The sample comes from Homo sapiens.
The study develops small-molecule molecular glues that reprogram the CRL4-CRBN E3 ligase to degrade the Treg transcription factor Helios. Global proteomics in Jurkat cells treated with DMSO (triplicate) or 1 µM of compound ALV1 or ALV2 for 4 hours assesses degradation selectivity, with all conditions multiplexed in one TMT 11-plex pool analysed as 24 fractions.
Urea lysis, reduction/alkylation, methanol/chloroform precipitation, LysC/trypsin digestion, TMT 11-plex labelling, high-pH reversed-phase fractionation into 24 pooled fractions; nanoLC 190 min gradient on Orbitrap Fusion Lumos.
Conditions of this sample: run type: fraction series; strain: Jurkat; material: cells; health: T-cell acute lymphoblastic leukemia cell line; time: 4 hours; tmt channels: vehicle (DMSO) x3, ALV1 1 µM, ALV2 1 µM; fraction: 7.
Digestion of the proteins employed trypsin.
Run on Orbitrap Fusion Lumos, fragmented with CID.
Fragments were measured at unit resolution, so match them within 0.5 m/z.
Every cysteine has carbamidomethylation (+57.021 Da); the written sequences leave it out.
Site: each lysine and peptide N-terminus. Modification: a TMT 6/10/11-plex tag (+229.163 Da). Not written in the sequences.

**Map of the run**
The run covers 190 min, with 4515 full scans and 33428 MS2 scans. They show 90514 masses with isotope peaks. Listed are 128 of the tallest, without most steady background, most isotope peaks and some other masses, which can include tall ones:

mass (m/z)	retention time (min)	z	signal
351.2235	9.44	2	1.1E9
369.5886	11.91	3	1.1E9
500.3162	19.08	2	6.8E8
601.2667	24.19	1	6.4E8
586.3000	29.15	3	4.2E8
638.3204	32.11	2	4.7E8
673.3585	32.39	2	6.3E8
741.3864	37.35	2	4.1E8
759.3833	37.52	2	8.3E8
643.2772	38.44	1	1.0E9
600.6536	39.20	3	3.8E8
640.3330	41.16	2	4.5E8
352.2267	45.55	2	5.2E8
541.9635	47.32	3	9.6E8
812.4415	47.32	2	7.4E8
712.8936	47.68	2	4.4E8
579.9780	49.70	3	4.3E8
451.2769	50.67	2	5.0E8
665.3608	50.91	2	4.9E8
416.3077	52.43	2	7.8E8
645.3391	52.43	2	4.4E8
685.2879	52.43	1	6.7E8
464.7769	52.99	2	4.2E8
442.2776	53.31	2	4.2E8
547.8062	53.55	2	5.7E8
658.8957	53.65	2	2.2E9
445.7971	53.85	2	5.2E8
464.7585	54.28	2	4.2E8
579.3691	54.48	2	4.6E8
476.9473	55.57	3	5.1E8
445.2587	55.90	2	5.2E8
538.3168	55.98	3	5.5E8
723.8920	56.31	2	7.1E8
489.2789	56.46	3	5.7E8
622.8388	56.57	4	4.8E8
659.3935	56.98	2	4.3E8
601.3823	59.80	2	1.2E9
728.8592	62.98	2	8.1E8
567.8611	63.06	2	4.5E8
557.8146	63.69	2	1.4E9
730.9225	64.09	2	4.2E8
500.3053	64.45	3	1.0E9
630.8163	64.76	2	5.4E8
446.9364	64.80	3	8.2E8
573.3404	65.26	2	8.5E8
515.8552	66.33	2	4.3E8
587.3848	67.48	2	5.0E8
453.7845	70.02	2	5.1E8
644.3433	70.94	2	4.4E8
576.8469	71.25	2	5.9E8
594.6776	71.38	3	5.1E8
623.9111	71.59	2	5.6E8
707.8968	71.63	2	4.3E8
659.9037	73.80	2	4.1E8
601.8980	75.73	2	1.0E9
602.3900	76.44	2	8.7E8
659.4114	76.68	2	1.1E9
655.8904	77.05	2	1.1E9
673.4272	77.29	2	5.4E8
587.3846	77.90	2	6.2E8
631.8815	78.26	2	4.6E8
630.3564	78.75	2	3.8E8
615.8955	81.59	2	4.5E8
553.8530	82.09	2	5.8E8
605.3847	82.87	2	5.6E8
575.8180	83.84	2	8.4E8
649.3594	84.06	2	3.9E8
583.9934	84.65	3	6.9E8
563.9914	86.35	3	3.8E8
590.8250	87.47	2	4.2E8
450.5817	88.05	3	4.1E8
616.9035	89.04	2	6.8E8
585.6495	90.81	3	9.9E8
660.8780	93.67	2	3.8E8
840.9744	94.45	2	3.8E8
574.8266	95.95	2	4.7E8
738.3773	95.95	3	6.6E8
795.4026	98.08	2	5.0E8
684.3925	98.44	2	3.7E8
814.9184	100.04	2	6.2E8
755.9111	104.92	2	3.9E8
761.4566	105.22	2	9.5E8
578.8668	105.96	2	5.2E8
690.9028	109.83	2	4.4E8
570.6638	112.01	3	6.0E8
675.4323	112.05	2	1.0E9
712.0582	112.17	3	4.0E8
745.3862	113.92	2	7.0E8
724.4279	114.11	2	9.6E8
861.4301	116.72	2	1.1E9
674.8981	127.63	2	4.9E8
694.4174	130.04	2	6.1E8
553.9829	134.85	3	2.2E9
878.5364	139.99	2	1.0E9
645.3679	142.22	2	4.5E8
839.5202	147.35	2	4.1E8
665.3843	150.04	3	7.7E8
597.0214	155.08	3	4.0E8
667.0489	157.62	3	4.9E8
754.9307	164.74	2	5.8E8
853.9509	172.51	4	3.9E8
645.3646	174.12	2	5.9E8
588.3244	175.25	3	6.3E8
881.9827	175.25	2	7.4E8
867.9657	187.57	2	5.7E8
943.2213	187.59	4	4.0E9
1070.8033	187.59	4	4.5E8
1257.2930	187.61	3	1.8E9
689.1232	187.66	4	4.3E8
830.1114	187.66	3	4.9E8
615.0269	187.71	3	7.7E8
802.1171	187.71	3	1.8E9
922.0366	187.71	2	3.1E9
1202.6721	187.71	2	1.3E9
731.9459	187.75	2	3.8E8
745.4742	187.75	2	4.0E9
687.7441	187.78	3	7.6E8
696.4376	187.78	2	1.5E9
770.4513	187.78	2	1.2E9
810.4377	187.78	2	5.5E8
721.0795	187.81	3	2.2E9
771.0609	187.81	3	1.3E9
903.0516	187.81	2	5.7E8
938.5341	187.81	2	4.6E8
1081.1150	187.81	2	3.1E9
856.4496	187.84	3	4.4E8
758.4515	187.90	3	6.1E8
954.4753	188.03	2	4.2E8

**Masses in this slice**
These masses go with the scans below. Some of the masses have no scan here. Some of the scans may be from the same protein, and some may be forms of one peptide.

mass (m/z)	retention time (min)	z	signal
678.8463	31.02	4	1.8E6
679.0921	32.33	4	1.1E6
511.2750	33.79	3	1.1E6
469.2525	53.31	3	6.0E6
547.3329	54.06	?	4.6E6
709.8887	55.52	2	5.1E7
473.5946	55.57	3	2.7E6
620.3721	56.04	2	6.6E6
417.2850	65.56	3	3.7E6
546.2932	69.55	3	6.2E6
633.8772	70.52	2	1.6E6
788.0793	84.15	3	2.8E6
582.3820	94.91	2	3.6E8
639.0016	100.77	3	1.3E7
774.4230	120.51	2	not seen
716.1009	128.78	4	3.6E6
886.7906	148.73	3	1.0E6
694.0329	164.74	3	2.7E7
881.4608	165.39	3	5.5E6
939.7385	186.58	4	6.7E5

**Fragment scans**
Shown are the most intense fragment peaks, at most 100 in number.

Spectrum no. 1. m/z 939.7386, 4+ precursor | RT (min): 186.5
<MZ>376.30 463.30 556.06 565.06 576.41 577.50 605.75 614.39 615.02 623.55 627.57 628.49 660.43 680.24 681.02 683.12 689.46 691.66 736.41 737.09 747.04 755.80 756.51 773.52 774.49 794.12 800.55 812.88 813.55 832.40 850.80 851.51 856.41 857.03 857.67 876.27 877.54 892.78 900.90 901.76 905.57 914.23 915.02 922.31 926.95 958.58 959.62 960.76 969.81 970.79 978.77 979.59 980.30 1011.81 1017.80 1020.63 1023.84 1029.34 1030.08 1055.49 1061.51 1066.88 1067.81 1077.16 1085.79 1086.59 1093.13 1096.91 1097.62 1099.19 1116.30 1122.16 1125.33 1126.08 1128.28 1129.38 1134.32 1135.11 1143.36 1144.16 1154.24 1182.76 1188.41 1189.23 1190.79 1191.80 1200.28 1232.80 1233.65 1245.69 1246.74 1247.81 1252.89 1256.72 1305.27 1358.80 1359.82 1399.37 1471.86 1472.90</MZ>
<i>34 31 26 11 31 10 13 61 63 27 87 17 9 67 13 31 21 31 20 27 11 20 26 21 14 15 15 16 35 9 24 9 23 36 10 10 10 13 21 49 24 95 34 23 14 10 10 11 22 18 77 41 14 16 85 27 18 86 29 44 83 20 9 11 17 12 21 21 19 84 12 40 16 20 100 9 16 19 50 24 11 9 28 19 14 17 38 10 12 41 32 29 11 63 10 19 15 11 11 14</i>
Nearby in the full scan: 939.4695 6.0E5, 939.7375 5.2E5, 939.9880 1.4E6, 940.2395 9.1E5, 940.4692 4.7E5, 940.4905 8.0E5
Interpretation: IETSIGQSTVIIDLTEDSNEQPDSLVDHNK
Posterior probability: 99%
Peak identities: y1 376.30, y10²⁺ 691.66, y14²⁺ 914.23, y15²⁺ 978.77, y16²⁺ 1029.34, y17²⁺ 1085.79, y18²⁺ 1143.36, b4 660.43, b5 773.52, b7 958.58, b10 1245.69, b11 1358.80, b12 1471.86, b18²⁺ 1066.88, b20²⁺ 1188.41, y3 or y9²⁺ 627.57, b10+i 1246.74, b11+i 1359.82

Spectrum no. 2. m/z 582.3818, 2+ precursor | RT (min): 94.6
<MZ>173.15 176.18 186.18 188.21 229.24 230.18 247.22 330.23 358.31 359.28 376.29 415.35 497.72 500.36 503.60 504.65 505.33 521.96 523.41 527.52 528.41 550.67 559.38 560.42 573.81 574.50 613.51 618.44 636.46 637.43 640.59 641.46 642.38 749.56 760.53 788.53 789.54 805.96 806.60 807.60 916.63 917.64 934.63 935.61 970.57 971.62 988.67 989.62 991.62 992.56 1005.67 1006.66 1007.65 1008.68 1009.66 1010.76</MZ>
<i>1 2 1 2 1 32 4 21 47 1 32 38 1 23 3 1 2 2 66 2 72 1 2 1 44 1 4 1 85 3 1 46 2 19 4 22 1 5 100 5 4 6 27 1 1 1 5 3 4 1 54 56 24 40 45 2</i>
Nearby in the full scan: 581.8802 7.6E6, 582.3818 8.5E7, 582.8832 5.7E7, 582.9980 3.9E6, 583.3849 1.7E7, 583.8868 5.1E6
Interpretation: AGGILFK
Posterior probability: 98%
Peak identities: y1 376.29, y2 523.41, y3 636.46, y4 749.56, y5 806.60, b2 358.31, b3 415.35, b4 528.41, b5 641.46, b6 788.53, a2 330.23, a4 500.36, a5 613.51, a6 760.53, precursor-H2O²⁺ 573.81, y3+i 637.43, b5+i 642.38, y5+i 807.60

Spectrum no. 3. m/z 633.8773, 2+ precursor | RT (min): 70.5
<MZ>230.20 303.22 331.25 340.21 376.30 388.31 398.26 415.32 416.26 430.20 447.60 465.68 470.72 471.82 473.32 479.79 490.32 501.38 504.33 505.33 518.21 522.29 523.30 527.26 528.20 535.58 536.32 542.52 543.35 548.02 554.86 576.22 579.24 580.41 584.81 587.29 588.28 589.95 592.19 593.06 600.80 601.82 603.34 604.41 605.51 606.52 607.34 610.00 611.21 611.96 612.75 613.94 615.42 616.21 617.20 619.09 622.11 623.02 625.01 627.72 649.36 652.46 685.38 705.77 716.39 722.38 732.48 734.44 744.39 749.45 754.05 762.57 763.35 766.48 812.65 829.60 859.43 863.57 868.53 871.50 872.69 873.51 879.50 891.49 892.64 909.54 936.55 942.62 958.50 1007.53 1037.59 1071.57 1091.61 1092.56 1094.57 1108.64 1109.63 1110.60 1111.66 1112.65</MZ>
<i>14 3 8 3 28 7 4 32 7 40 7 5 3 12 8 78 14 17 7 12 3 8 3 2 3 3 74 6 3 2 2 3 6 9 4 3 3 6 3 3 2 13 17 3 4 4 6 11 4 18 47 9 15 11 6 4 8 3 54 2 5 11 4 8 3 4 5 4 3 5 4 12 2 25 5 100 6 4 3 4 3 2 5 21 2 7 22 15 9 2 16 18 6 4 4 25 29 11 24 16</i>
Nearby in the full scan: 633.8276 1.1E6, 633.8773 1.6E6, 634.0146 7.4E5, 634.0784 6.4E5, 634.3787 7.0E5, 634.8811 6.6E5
Interpretation: TGINFEK
Posterior probability: 99%
Peak identities: y1 376.30, y2 505.33, y3 652.46, y4 766.48, y5 879.50, y6 936.55, b1 331.25, b2 388.31, b3 501.38, b4 615.42, b5 762.57, b6 891.49, y4-NH3 749.45, b5-H2O 744.39, a1 303.22, a3 473.32, a5 734.44, precursor-H2O²⁺ 625.01, b6+i 892.64

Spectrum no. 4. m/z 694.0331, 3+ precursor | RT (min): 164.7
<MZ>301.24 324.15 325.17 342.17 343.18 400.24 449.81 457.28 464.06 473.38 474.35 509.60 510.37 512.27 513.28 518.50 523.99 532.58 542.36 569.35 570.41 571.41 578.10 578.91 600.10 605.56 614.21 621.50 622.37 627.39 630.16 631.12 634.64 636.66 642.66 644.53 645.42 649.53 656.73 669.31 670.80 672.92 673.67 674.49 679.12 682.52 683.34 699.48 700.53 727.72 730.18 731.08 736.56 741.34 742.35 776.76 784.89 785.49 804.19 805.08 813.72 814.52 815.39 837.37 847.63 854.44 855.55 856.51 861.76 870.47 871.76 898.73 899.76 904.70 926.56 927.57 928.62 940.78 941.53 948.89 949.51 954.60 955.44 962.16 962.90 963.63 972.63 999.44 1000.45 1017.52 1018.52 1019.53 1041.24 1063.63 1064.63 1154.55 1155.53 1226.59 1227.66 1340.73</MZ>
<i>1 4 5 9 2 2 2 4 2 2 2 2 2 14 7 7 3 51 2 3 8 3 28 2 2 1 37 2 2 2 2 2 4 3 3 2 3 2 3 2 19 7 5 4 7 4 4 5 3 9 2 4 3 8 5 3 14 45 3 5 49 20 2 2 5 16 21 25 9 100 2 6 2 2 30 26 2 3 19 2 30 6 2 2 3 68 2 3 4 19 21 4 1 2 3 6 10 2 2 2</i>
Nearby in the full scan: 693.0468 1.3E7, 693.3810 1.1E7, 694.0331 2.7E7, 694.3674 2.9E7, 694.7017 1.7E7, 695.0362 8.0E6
Interpretation: GIGIENIHYLNDGLWH
Posterior probability: 99%
Peak identities: y2 342.17, y4 512.27, y5 627.39, y6 741.34, y7 854.44, y8 1017.52, y9 1154.55, y9²⁺ 578.10, b2 400.24, b3 457.28, b4 570.41, b5 699.48, b7 926.56, b8 1063.63, b8²⁺ 532.58, b9²⁺ 614.21, b10²⁺ 670.80, b11²⁺ 727.72, b12²⁺ 784.89, b13²⁺ 813.72, b14²⁺ 870.47, y2-H2O 324.15, y8-H2O 999.44, b4+i 571.41

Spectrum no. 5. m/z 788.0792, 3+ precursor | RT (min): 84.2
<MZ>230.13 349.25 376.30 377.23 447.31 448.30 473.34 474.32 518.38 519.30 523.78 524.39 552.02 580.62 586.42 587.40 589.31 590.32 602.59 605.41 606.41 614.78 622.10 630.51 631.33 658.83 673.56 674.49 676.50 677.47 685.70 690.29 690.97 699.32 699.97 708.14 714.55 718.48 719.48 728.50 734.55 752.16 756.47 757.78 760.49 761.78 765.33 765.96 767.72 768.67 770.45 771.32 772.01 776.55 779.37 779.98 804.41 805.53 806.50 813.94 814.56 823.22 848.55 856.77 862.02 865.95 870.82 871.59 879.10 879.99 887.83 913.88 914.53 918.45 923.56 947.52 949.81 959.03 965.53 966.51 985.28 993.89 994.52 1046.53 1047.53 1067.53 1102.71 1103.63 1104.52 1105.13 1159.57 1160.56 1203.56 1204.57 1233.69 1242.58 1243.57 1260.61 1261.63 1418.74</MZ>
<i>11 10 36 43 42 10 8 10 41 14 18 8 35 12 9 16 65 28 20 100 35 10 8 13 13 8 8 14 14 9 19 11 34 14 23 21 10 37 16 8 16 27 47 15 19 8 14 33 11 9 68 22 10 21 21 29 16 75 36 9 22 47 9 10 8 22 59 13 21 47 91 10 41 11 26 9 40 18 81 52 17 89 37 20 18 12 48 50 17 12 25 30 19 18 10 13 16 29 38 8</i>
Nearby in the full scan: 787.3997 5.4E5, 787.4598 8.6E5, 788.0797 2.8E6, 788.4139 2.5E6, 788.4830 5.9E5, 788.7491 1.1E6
Interpretation: FPDSQNQLTHCSLSAAK
Posterior probability: 99%
Peak identities: y1 376.30, y2 447.31, y3 518.38, y4 605.41, y5 718.48, y6 805.53, y7 965.53, y8 1102.71, y8²⁺ 552.02, y9 1203.56, y9²⁺ 602.59, y10²⁺ 658.83, y14²⁺ 887.83, b1 377.23, b2 474.32, b3 589.31, b4 676.50, b5 804.41, b6 918.45, b7 1046.53, b8 1159.57, b9 1260.61, b10²⁺ 699.32, b11²⁺ 779.37, b12²⁺ 823.22, y4-H2O 587.40, y7-H2O 947.52, b12-H2O²⁺ 813.94, a1 349.25, b16²⁺ or y16²⁺ 993.89, y2+i 448.30, y3+i 519.30, b3+i 590.32, y4+i 606.41, y5+i 719.48, y6+i 806.50, y7+i 966.51, y9+i 1204.57

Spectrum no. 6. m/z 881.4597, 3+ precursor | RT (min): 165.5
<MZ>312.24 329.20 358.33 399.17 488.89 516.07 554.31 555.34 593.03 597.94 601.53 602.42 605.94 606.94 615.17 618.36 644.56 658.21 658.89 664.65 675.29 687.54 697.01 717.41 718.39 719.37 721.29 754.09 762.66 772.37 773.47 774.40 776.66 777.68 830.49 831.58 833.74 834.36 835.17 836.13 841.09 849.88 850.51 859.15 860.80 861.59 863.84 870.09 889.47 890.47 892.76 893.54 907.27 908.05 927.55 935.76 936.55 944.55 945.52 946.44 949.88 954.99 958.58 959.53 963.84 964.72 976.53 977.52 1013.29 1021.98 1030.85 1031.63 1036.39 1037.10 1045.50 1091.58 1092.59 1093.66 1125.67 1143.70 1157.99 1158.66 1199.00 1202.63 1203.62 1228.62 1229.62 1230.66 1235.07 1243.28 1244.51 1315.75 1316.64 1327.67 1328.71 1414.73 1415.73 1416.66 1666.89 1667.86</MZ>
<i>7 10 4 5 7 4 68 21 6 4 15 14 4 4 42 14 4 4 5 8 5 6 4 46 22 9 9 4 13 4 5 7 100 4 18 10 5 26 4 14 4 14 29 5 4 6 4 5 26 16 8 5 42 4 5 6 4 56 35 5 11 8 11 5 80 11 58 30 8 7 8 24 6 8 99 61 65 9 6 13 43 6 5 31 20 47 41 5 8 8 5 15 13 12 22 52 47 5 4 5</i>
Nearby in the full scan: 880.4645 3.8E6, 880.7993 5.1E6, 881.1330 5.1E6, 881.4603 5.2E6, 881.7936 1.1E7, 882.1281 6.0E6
Interpretation: QMETGLSPEIVHFNLYPQPGR
Posterior probability: 99%
Peak identities: y3 329.20, y5 554.31, y6 717.41, y7 830.49, y8 944.55, y9 1091.58, y10 1228.62, y10²⁺ 615.17, y11 1327.67, y12²⁺ 721.29, y14 1666.89, y14²⁺ 834.36, y18²⁺ 1013.29, y20³⁺ 762.66, b1 358.33, b3 618.36, b6 889.47, b7 976.53, b9 1202.63, b10 1315.75, b11 1414.73, b12²⁺ 776.66, b13²⁺ 849.88, b14²⁺ 907.27, b15²⁺ 963.84, b16²⁺ 1045.50, b18²⁺ 1157.99, y3-NH3 312.24, y8-NH3 927.55, b7-H2O 958.58, y5+i 555.34, y6+i 718.39, y7+i 831.58, b6+i 890.47, y8+i 945.52, b7+i 977.52, b9+i 1203.62, y10+i 1229.62, b10+i 1316.64, b11+i 1415.73

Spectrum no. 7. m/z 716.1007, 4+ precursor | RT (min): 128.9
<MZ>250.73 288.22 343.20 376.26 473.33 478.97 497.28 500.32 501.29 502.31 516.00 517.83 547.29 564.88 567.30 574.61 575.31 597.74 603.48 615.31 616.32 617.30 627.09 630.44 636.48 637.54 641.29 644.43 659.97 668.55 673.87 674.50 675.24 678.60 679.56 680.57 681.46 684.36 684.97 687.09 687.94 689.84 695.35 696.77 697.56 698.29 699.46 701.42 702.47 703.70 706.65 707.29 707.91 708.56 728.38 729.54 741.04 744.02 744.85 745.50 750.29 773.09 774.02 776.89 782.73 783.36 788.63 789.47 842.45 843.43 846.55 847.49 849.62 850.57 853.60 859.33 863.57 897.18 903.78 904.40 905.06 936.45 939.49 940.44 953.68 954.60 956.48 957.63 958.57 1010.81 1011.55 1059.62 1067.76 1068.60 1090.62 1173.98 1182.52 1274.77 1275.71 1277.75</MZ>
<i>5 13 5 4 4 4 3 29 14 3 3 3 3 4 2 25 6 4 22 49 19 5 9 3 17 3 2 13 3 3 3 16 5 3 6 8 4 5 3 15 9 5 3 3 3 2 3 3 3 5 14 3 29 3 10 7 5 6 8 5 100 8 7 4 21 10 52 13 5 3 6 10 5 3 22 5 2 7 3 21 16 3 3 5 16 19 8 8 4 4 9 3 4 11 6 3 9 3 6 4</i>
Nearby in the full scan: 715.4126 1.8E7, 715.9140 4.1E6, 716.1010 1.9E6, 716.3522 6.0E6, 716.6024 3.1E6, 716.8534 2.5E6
Interpretation: HVSHVGWDPQN[+0.9840]GFDVNNLDPDLR
Posterior probability: 80%
Competing matches: HVSHVGWDPQ[+0.9840]NGFDVNNLDPDLR [10%]
The site of the modification is ambiguous.
Peak identities (first sequence): y2 288.22, y4 500.32, y5 615.31, y6 728.38, y7 842.45, y8 956.48, y13²⁺ 745.50, b8²⁺ 574.61, b10²⁺ 687.09, b11²⁺ 744.85, b12²⁺ 773.09, b14²⁺ 904.40, b15²⁺ 953.68, y8-NH3 939.49, y5+i 616.32, y7+i 843.43

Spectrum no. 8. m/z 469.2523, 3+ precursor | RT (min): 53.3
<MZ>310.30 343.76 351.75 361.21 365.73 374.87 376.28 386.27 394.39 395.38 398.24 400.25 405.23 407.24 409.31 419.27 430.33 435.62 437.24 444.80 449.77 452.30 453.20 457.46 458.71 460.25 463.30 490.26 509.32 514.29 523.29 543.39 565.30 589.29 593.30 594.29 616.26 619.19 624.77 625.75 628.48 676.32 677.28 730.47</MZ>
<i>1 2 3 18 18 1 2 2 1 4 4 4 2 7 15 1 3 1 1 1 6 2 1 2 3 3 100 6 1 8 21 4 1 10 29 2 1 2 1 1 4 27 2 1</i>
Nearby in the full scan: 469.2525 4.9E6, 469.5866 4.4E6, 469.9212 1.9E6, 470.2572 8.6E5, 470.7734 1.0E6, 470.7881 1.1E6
Interpretation: SLYHSVEWR
Posterior probability: 99%
Peak identities: y2 361.21, y3 490.26, y4 589.29, y5 676.32, y6²⁺ 407.24, b2 430.33, b3 593.30, b4²⁺ 365.73, b5²⁺ 409.31, b6²⁺ 458.71, b7²⁺ 523.29, y6-H2O²⁺ 398.24, b5-H2O²⁺ 400.25, b6-H2O²⁺ 449.77, b7-H2O²⁺ 514.29, precursor-H2O³⁺ 463.30, b3+i 594.29, y5+i 677.28

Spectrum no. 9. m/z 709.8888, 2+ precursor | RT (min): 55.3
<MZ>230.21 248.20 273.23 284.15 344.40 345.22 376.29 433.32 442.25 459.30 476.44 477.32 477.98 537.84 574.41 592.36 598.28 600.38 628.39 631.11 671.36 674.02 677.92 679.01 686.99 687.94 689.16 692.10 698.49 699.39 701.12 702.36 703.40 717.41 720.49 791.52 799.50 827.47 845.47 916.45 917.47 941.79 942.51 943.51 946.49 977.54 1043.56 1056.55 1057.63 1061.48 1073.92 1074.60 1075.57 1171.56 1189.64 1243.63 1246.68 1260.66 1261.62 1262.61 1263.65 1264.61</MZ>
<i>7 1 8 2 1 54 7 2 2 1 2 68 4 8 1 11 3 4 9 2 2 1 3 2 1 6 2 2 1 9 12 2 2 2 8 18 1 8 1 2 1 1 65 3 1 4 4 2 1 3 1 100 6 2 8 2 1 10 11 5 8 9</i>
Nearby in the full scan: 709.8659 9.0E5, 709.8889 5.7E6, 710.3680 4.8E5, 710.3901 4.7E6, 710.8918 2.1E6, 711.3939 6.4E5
Interpretation: DPWAQDTK
Posterior probability: 99%
Peak identities: y1 376.29, y2 477.32, y3 592.36, y4 720.49, y5 791.52, y6 977.54, y7 1074.60, y7²⁺ 537.84, b1 345.22, b3 628.39, b4 699.39, b5 827.47, b6 942.51, b7 1043.56, y7-H2O 1056.55, a3 600.38, a4 671.36, precursor-H2O²⁺ 701.12, b6+i 943.51, y7+i 1075.57

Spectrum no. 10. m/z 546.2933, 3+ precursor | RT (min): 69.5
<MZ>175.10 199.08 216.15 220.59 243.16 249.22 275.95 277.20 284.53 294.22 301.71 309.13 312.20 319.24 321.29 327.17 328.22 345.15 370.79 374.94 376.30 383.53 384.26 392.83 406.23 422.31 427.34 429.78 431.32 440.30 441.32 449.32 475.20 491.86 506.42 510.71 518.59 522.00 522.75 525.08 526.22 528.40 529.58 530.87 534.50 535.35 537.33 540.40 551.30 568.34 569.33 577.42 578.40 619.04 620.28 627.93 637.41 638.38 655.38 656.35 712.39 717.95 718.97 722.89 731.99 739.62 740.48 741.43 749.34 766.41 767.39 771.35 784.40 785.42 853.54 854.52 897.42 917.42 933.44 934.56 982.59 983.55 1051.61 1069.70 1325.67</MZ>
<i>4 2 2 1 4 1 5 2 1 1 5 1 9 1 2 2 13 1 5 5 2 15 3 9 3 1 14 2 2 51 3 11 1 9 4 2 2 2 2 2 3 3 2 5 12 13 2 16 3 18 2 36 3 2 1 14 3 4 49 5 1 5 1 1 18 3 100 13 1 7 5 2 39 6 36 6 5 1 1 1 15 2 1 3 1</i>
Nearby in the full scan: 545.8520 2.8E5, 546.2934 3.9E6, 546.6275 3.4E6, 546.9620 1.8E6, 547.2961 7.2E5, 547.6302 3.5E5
Interpretation: YIAYIESQGAHR
Posterior probability: 99%
Peak identities: y1 175.10, y2 312.20, y4 440.30, y5 568.34, y6 655.38, y6²⁺ 328.22, y7 784.40, y7²⁺ 392.83, y8 897.42, y8²⁺ 449.32, y9²⁺ 530.87, b2 506.42, b3 577.42, b4 740.48, b5 853.54, b5²⁺ 427.34, b6 982.59, b6²⁺ 491.86, b7 1069.70, b7²⁺ 535.35, b9²⁺ 627.93, b11²⁺ 731.99, y5-NH3 551.30, y6-H2O 637.41, y6-NH3 638.38, y7-H2O 766.41, precursor-H2O³⁺ 540.40, y4+i 441.32, y5+i 569.33, b3+i 578.40, y6+i 656.35, b4+i 741.43, y7+i 785.42, b5+i 854.52, b6+i 983.55

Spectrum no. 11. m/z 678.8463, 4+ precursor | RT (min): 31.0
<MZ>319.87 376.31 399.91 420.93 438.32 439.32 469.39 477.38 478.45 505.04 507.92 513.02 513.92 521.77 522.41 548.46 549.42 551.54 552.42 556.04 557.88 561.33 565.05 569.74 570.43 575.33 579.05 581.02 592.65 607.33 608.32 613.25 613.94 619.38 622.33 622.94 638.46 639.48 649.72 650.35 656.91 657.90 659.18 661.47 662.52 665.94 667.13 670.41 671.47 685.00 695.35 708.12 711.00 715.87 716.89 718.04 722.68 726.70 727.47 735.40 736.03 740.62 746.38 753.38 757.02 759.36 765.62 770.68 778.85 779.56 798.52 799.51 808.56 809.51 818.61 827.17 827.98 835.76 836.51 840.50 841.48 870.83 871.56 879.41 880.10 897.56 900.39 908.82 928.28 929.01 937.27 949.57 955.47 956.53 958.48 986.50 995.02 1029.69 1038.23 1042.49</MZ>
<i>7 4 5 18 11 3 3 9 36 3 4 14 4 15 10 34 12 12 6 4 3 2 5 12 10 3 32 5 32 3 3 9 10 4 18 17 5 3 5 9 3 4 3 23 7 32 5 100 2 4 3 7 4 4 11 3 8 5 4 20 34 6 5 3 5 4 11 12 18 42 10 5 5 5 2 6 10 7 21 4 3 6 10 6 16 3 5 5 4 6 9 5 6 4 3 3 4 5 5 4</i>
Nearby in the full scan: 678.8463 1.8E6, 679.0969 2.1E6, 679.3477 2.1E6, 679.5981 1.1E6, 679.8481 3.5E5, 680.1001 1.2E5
Interpretation: AHLSSDDSNSNGDSAQVHIATK
Posterior probability: 99%
Peak identities: y1 376.31, y2 477.38, y3 548.46, y4 661.47, y5 798.52, y6 897.56, y9²⁺ 592.65, y12²⁺ 735.40, y13²⁺ 778.85, y16²⁺ 937.27, b2 438.32, b3 551.54, b4 638.46, b6 840.50, b6²⁺ 420.93, b7 955.47, b7²⁺ 478.45, b8 1042.49, b8²⁺ 521.77, b9²⁺ 579.05, b10²⁺ 622.33, b13²⁺ 765.62, b19³⁺ 722.68, b11-H2O²⁺ 670.41, b2+i 439.32, y3+i 549.42, b3+i 552.42, y4+i 662.52, y5+i 799.51, b6+i 841.48, b7+i 956.53

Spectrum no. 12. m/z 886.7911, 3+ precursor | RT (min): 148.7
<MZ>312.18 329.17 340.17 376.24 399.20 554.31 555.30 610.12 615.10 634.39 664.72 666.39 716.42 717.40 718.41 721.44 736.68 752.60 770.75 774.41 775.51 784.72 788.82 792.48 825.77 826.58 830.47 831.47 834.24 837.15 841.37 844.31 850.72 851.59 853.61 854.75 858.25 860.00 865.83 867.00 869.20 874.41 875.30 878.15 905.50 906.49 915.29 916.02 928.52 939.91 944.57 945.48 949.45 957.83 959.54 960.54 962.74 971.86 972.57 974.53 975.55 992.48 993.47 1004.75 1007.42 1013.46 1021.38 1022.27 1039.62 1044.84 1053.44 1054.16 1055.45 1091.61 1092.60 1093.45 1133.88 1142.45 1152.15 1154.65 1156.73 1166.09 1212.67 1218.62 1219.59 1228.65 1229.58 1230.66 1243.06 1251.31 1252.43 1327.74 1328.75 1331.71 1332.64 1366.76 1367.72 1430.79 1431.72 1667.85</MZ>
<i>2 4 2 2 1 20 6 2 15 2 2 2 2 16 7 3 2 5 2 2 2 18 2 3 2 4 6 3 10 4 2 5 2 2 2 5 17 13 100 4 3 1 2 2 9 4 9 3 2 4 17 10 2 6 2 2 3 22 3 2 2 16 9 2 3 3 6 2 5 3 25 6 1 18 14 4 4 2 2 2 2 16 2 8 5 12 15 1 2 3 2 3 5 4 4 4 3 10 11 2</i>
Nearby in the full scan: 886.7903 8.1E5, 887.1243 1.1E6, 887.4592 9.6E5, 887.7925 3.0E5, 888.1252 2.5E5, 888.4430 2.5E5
Relative to scan 6, the neutral mass is about 15.99 Da heavier. Recurring here: that scan's y6, y7, y8, y9, y10, y10²⁺, y11 and y14²⁺. Shifted by that mass: that scan's b6 to 905.50, b7 to 992.48, b9 to 1218.62, b10 to 1331.71, b11 to 1430.79.
Interpretation: QM[+15.9949]ETGLSPEIVHFNLYPQPGR
Posterior probability: 99%
Peak identities: y3 329.17, y5 554.31, y6 717.40, y7 830.47, y8 944.57, y9 1091.61, y10 1228.65, y10²⁺ 615.10, y11 1327.74, y14²⁺ 834.24, b5 792.48, b6 905.50, b7 992.48, b9 1218.62, b10 1331.71, b10²⁺ 666.39, b11 1430.79, b12²⁺ 784.72, b13²⁺ 858.25, b14²⁺ 915.29, b15²⁺ 971.86, b16²⁺ 1053.44, b18²⁺ 1166.09, b5-H2O 774.41, b7-H2O 974.53, y5+i 555.30, y7+i 831.47, b6+i 906.49, y8+i 945.48, b7-H2O+i 975.55, b7+i 993.47, y9+i 1092.60, b9+i 1219.59, b10+i 1332.64

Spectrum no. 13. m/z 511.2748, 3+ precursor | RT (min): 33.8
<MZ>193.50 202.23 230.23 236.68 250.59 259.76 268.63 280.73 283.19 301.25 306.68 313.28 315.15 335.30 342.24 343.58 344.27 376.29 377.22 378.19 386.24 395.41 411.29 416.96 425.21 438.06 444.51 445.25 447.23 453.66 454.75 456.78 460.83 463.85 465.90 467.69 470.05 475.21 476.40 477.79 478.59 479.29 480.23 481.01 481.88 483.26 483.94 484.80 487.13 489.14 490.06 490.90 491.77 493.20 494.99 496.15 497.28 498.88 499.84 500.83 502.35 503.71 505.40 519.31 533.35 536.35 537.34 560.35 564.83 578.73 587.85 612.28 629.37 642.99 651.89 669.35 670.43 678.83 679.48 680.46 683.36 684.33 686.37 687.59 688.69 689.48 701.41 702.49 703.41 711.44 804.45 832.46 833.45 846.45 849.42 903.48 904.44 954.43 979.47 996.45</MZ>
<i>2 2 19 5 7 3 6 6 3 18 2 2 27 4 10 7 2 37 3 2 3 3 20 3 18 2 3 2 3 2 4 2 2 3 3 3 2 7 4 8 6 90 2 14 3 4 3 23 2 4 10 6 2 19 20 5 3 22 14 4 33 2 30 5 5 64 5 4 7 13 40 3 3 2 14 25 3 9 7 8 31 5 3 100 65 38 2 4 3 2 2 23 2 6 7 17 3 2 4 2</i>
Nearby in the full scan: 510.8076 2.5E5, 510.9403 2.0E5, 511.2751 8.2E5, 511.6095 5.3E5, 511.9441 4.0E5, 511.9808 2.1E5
Interpretation: RNEGYFCK
Posterior probability: 99%
Peak identities: y1 376.29, y2 536.35, y3 683.36, y3²⁺ 342.24, y4 846.45, y5 903.48, b1 386.24, b3 629.37, b3²⁺ 315.15, b4 686.37, b5 849.42, b5²⁺ 425.21, b6 996.45, b6²⁺ 498.88, b7²⁺ 578.73, y2-NH3 519.31, b2-NH3 483.26, b4-NH3 669.35, b5-NH3 832.46, precursor-H2O³⁺ 505.40, y1+i 377.22, y2+i 537.34, b4-NH3+i 670.43, y3+i 684.33, b5-NH3+i 833.45, y5+i 904.44

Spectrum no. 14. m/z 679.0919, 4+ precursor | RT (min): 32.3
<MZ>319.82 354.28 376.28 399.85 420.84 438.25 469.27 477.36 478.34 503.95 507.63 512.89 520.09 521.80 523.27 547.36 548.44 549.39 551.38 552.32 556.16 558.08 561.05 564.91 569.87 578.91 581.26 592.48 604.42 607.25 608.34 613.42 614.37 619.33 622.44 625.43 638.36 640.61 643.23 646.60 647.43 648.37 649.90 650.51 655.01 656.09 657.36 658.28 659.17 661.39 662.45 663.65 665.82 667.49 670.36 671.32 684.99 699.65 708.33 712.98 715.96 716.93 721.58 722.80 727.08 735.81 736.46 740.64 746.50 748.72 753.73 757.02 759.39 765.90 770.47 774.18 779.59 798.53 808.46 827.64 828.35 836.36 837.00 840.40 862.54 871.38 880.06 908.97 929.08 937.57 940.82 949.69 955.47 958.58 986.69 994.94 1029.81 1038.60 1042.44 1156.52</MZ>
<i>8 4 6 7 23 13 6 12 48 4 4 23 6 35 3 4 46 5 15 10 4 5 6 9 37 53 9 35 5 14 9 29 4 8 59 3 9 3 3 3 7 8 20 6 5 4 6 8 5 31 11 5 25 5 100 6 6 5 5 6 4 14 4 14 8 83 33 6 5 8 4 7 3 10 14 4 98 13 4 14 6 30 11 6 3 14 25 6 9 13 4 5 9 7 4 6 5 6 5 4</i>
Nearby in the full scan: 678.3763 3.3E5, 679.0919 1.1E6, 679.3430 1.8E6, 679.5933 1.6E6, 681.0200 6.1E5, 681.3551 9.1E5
Compared with scan 11, this peptide measures about 0.98 Da heavier. Recurring here: scan 11's b19³⁺, y1, y2, y3, y4, y5, y9²⁺ and y12²⁺.
Interpretation: AHLSSDDSNSN[+0.9840]GDSAQVHIATK
Posterior probability: 95%
Peak identities: y1 376.28, y2 477.36, y3 548.44, y4 661.39, y5 798.53, y9²⁺ 592.48, y10²⁺ 649.90, y12²⁺ 735.81, y13²⁺ 779.59, y15²⁺ 880.06, y18²⁺ 1038.60, b2 438.25, b3 551.38, b4 638.36, b6 840.40, b6²⁺ 420.84, b7 955.47, b7²⁺ 478.34, b8 1042.44, b8²⁺ 521.80, b9 1156.52, b9²⁺ 578.91, b10²⁺ 622.44, b13²⁺ 765.90, b19³⁺ 722.80, y13-H2O²⁺ 770.47, y14-H2O²⁺ 827.64, y16²⁺ or b7-H2O 937.57, y3+i 549.39, y4+i 662.45

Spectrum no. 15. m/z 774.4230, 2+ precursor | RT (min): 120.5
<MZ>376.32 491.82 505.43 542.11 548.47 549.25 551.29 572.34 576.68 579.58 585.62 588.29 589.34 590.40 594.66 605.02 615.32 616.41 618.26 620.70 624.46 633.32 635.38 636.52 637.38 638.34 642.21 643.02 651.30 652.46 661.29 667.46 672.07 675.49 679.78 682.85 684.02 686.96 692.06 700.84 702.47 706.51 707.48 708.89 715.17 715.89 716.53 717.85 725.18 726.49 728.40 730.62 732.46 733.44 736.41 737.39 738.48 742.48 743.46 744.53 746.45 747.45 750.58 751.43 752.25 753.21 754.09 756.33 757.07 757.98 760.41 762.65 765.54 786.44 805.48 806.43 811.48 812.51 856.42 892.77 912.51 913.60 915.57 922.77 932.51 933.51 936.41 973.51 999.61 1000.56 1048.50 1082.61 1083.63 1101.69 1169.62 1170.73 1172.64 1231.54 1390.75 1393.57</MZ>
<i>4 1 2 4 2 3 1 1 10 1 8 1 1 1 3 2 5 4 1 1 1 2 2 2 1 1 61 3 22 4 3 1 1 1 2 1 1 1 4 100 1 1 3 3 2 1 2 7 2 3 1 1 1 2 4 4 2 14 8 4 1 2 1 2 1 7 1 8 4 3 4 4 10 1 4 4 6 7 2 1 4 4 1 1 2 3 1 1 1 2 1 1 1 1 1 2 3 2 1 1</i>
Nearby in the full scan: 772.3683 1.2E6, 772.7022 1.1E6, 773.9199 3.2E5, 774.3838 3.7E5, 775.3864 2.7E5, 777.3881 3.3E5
Interpretation: FQMEMYIK
Posterior probability: 90%
Peak identities: y1 376.32, y5 912.51, b3 636.52, b7 1172.64, y3-NH3 635.38, b4-H2O 747.45, b3+i 637.38

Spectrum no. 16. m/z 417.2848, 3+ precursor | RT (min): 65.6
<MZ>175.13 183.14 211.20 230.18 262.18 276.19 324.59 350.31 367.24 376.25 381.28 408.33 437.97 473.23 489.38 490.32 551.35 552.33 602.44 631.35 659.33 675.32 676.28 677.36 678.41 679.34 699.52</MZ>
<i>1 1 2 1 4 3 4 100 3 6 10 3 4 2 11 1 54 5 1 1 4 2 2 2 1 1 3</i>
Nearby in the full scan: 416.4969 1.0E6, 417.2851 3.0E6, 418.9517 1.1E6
Interpretation: HAIPIIK
Posterior probability: 99%
Peak identities: y1 376.25, y2 489.38, y4 699.52, y4²⁺ 350.31, b1 367.24, b3 551.35, b3²⁺ 276.19, b4²⁺ 324.59, b5²⁺ 381.28, b6²⁺ 437.97, y2+i 490.32, b3+i 552.33

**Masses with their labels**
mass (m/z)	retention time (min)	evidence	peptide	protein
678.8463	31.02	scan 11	AHLSSDDSNSNGDSAQVHIATK	AKAP11
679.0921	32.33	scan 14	AHLSSDDSNSN[+0.9840]GDSAQVHIATK	AKAP11
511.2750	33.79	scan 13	RNEGYFCK	AKAP11
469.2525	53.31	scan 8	SLYHSVEWR	COLGALT1
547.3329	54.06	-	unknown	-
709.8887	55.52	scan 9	DPWAQDTK	CHAF1A
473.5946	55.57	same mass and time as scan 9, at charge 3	DPWAQDTK	CHAF1A
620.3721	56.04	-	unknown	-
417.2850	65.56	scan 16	HAIPIIK	DDX3X (or a close relative)
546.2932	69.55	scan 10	YIAYIESQGAHR	KDM4A
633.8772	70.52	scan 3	TGINFEK	DDX3X (or a close relative)
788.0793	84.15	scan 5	FPDSQNQLTHCSLSAAK	AKAP11
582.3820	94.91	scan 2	AGGILFK	CHAF1A
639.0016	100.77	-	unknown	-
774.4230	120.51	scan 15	FQMEMYIK	GBF1
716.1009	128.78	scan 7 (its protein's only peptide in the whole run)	HVSHVGWDPQN[+0.9840]GFDVNNLDPDLR (site uncertain)	WAS (rests on one peptide)
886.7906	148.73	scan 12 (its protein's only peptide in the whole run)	QM[+15.9949]ETGLSPEIVHFNLYPQPGR	MAN1B1 (rests on one peptide)
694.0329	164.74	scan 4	GIGIENIHYLNDGLWH	MCTS1 (or a close relative)
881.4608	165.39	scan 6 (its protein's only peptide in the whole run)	QMETGLSPEIVHFNLYPQPGR	MAN1B1 (rests on one peptide)
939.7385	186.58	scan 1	IETSIGQSTVIIDLTEDSNEQPDSLVDHNK	CHAF1A

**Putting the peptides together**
- Scans 1, 2 and 9: 3 peptides of Chromatin assembly factor 1 subunit A (CHAF1A, Q13111). These scans cover residues 106-135, 228-234 and 585-592 of its 956 residues.
- Scans 3 and 16: 2 peptides of ATP-dependent RNA helicase DDX3X (DDX3X, O00571). These scans cover residues 156-162 and 209-215 of its 662 residues. Each could also come from a close relative.
- Scans 5, 11, 13 and 14: 3 peptides of A-kinase anchor protein 11 (AKAP11, Q9UKA4). These scans cover residues 803-824, 988-1004 and 1429-1436 of its 1901 residues.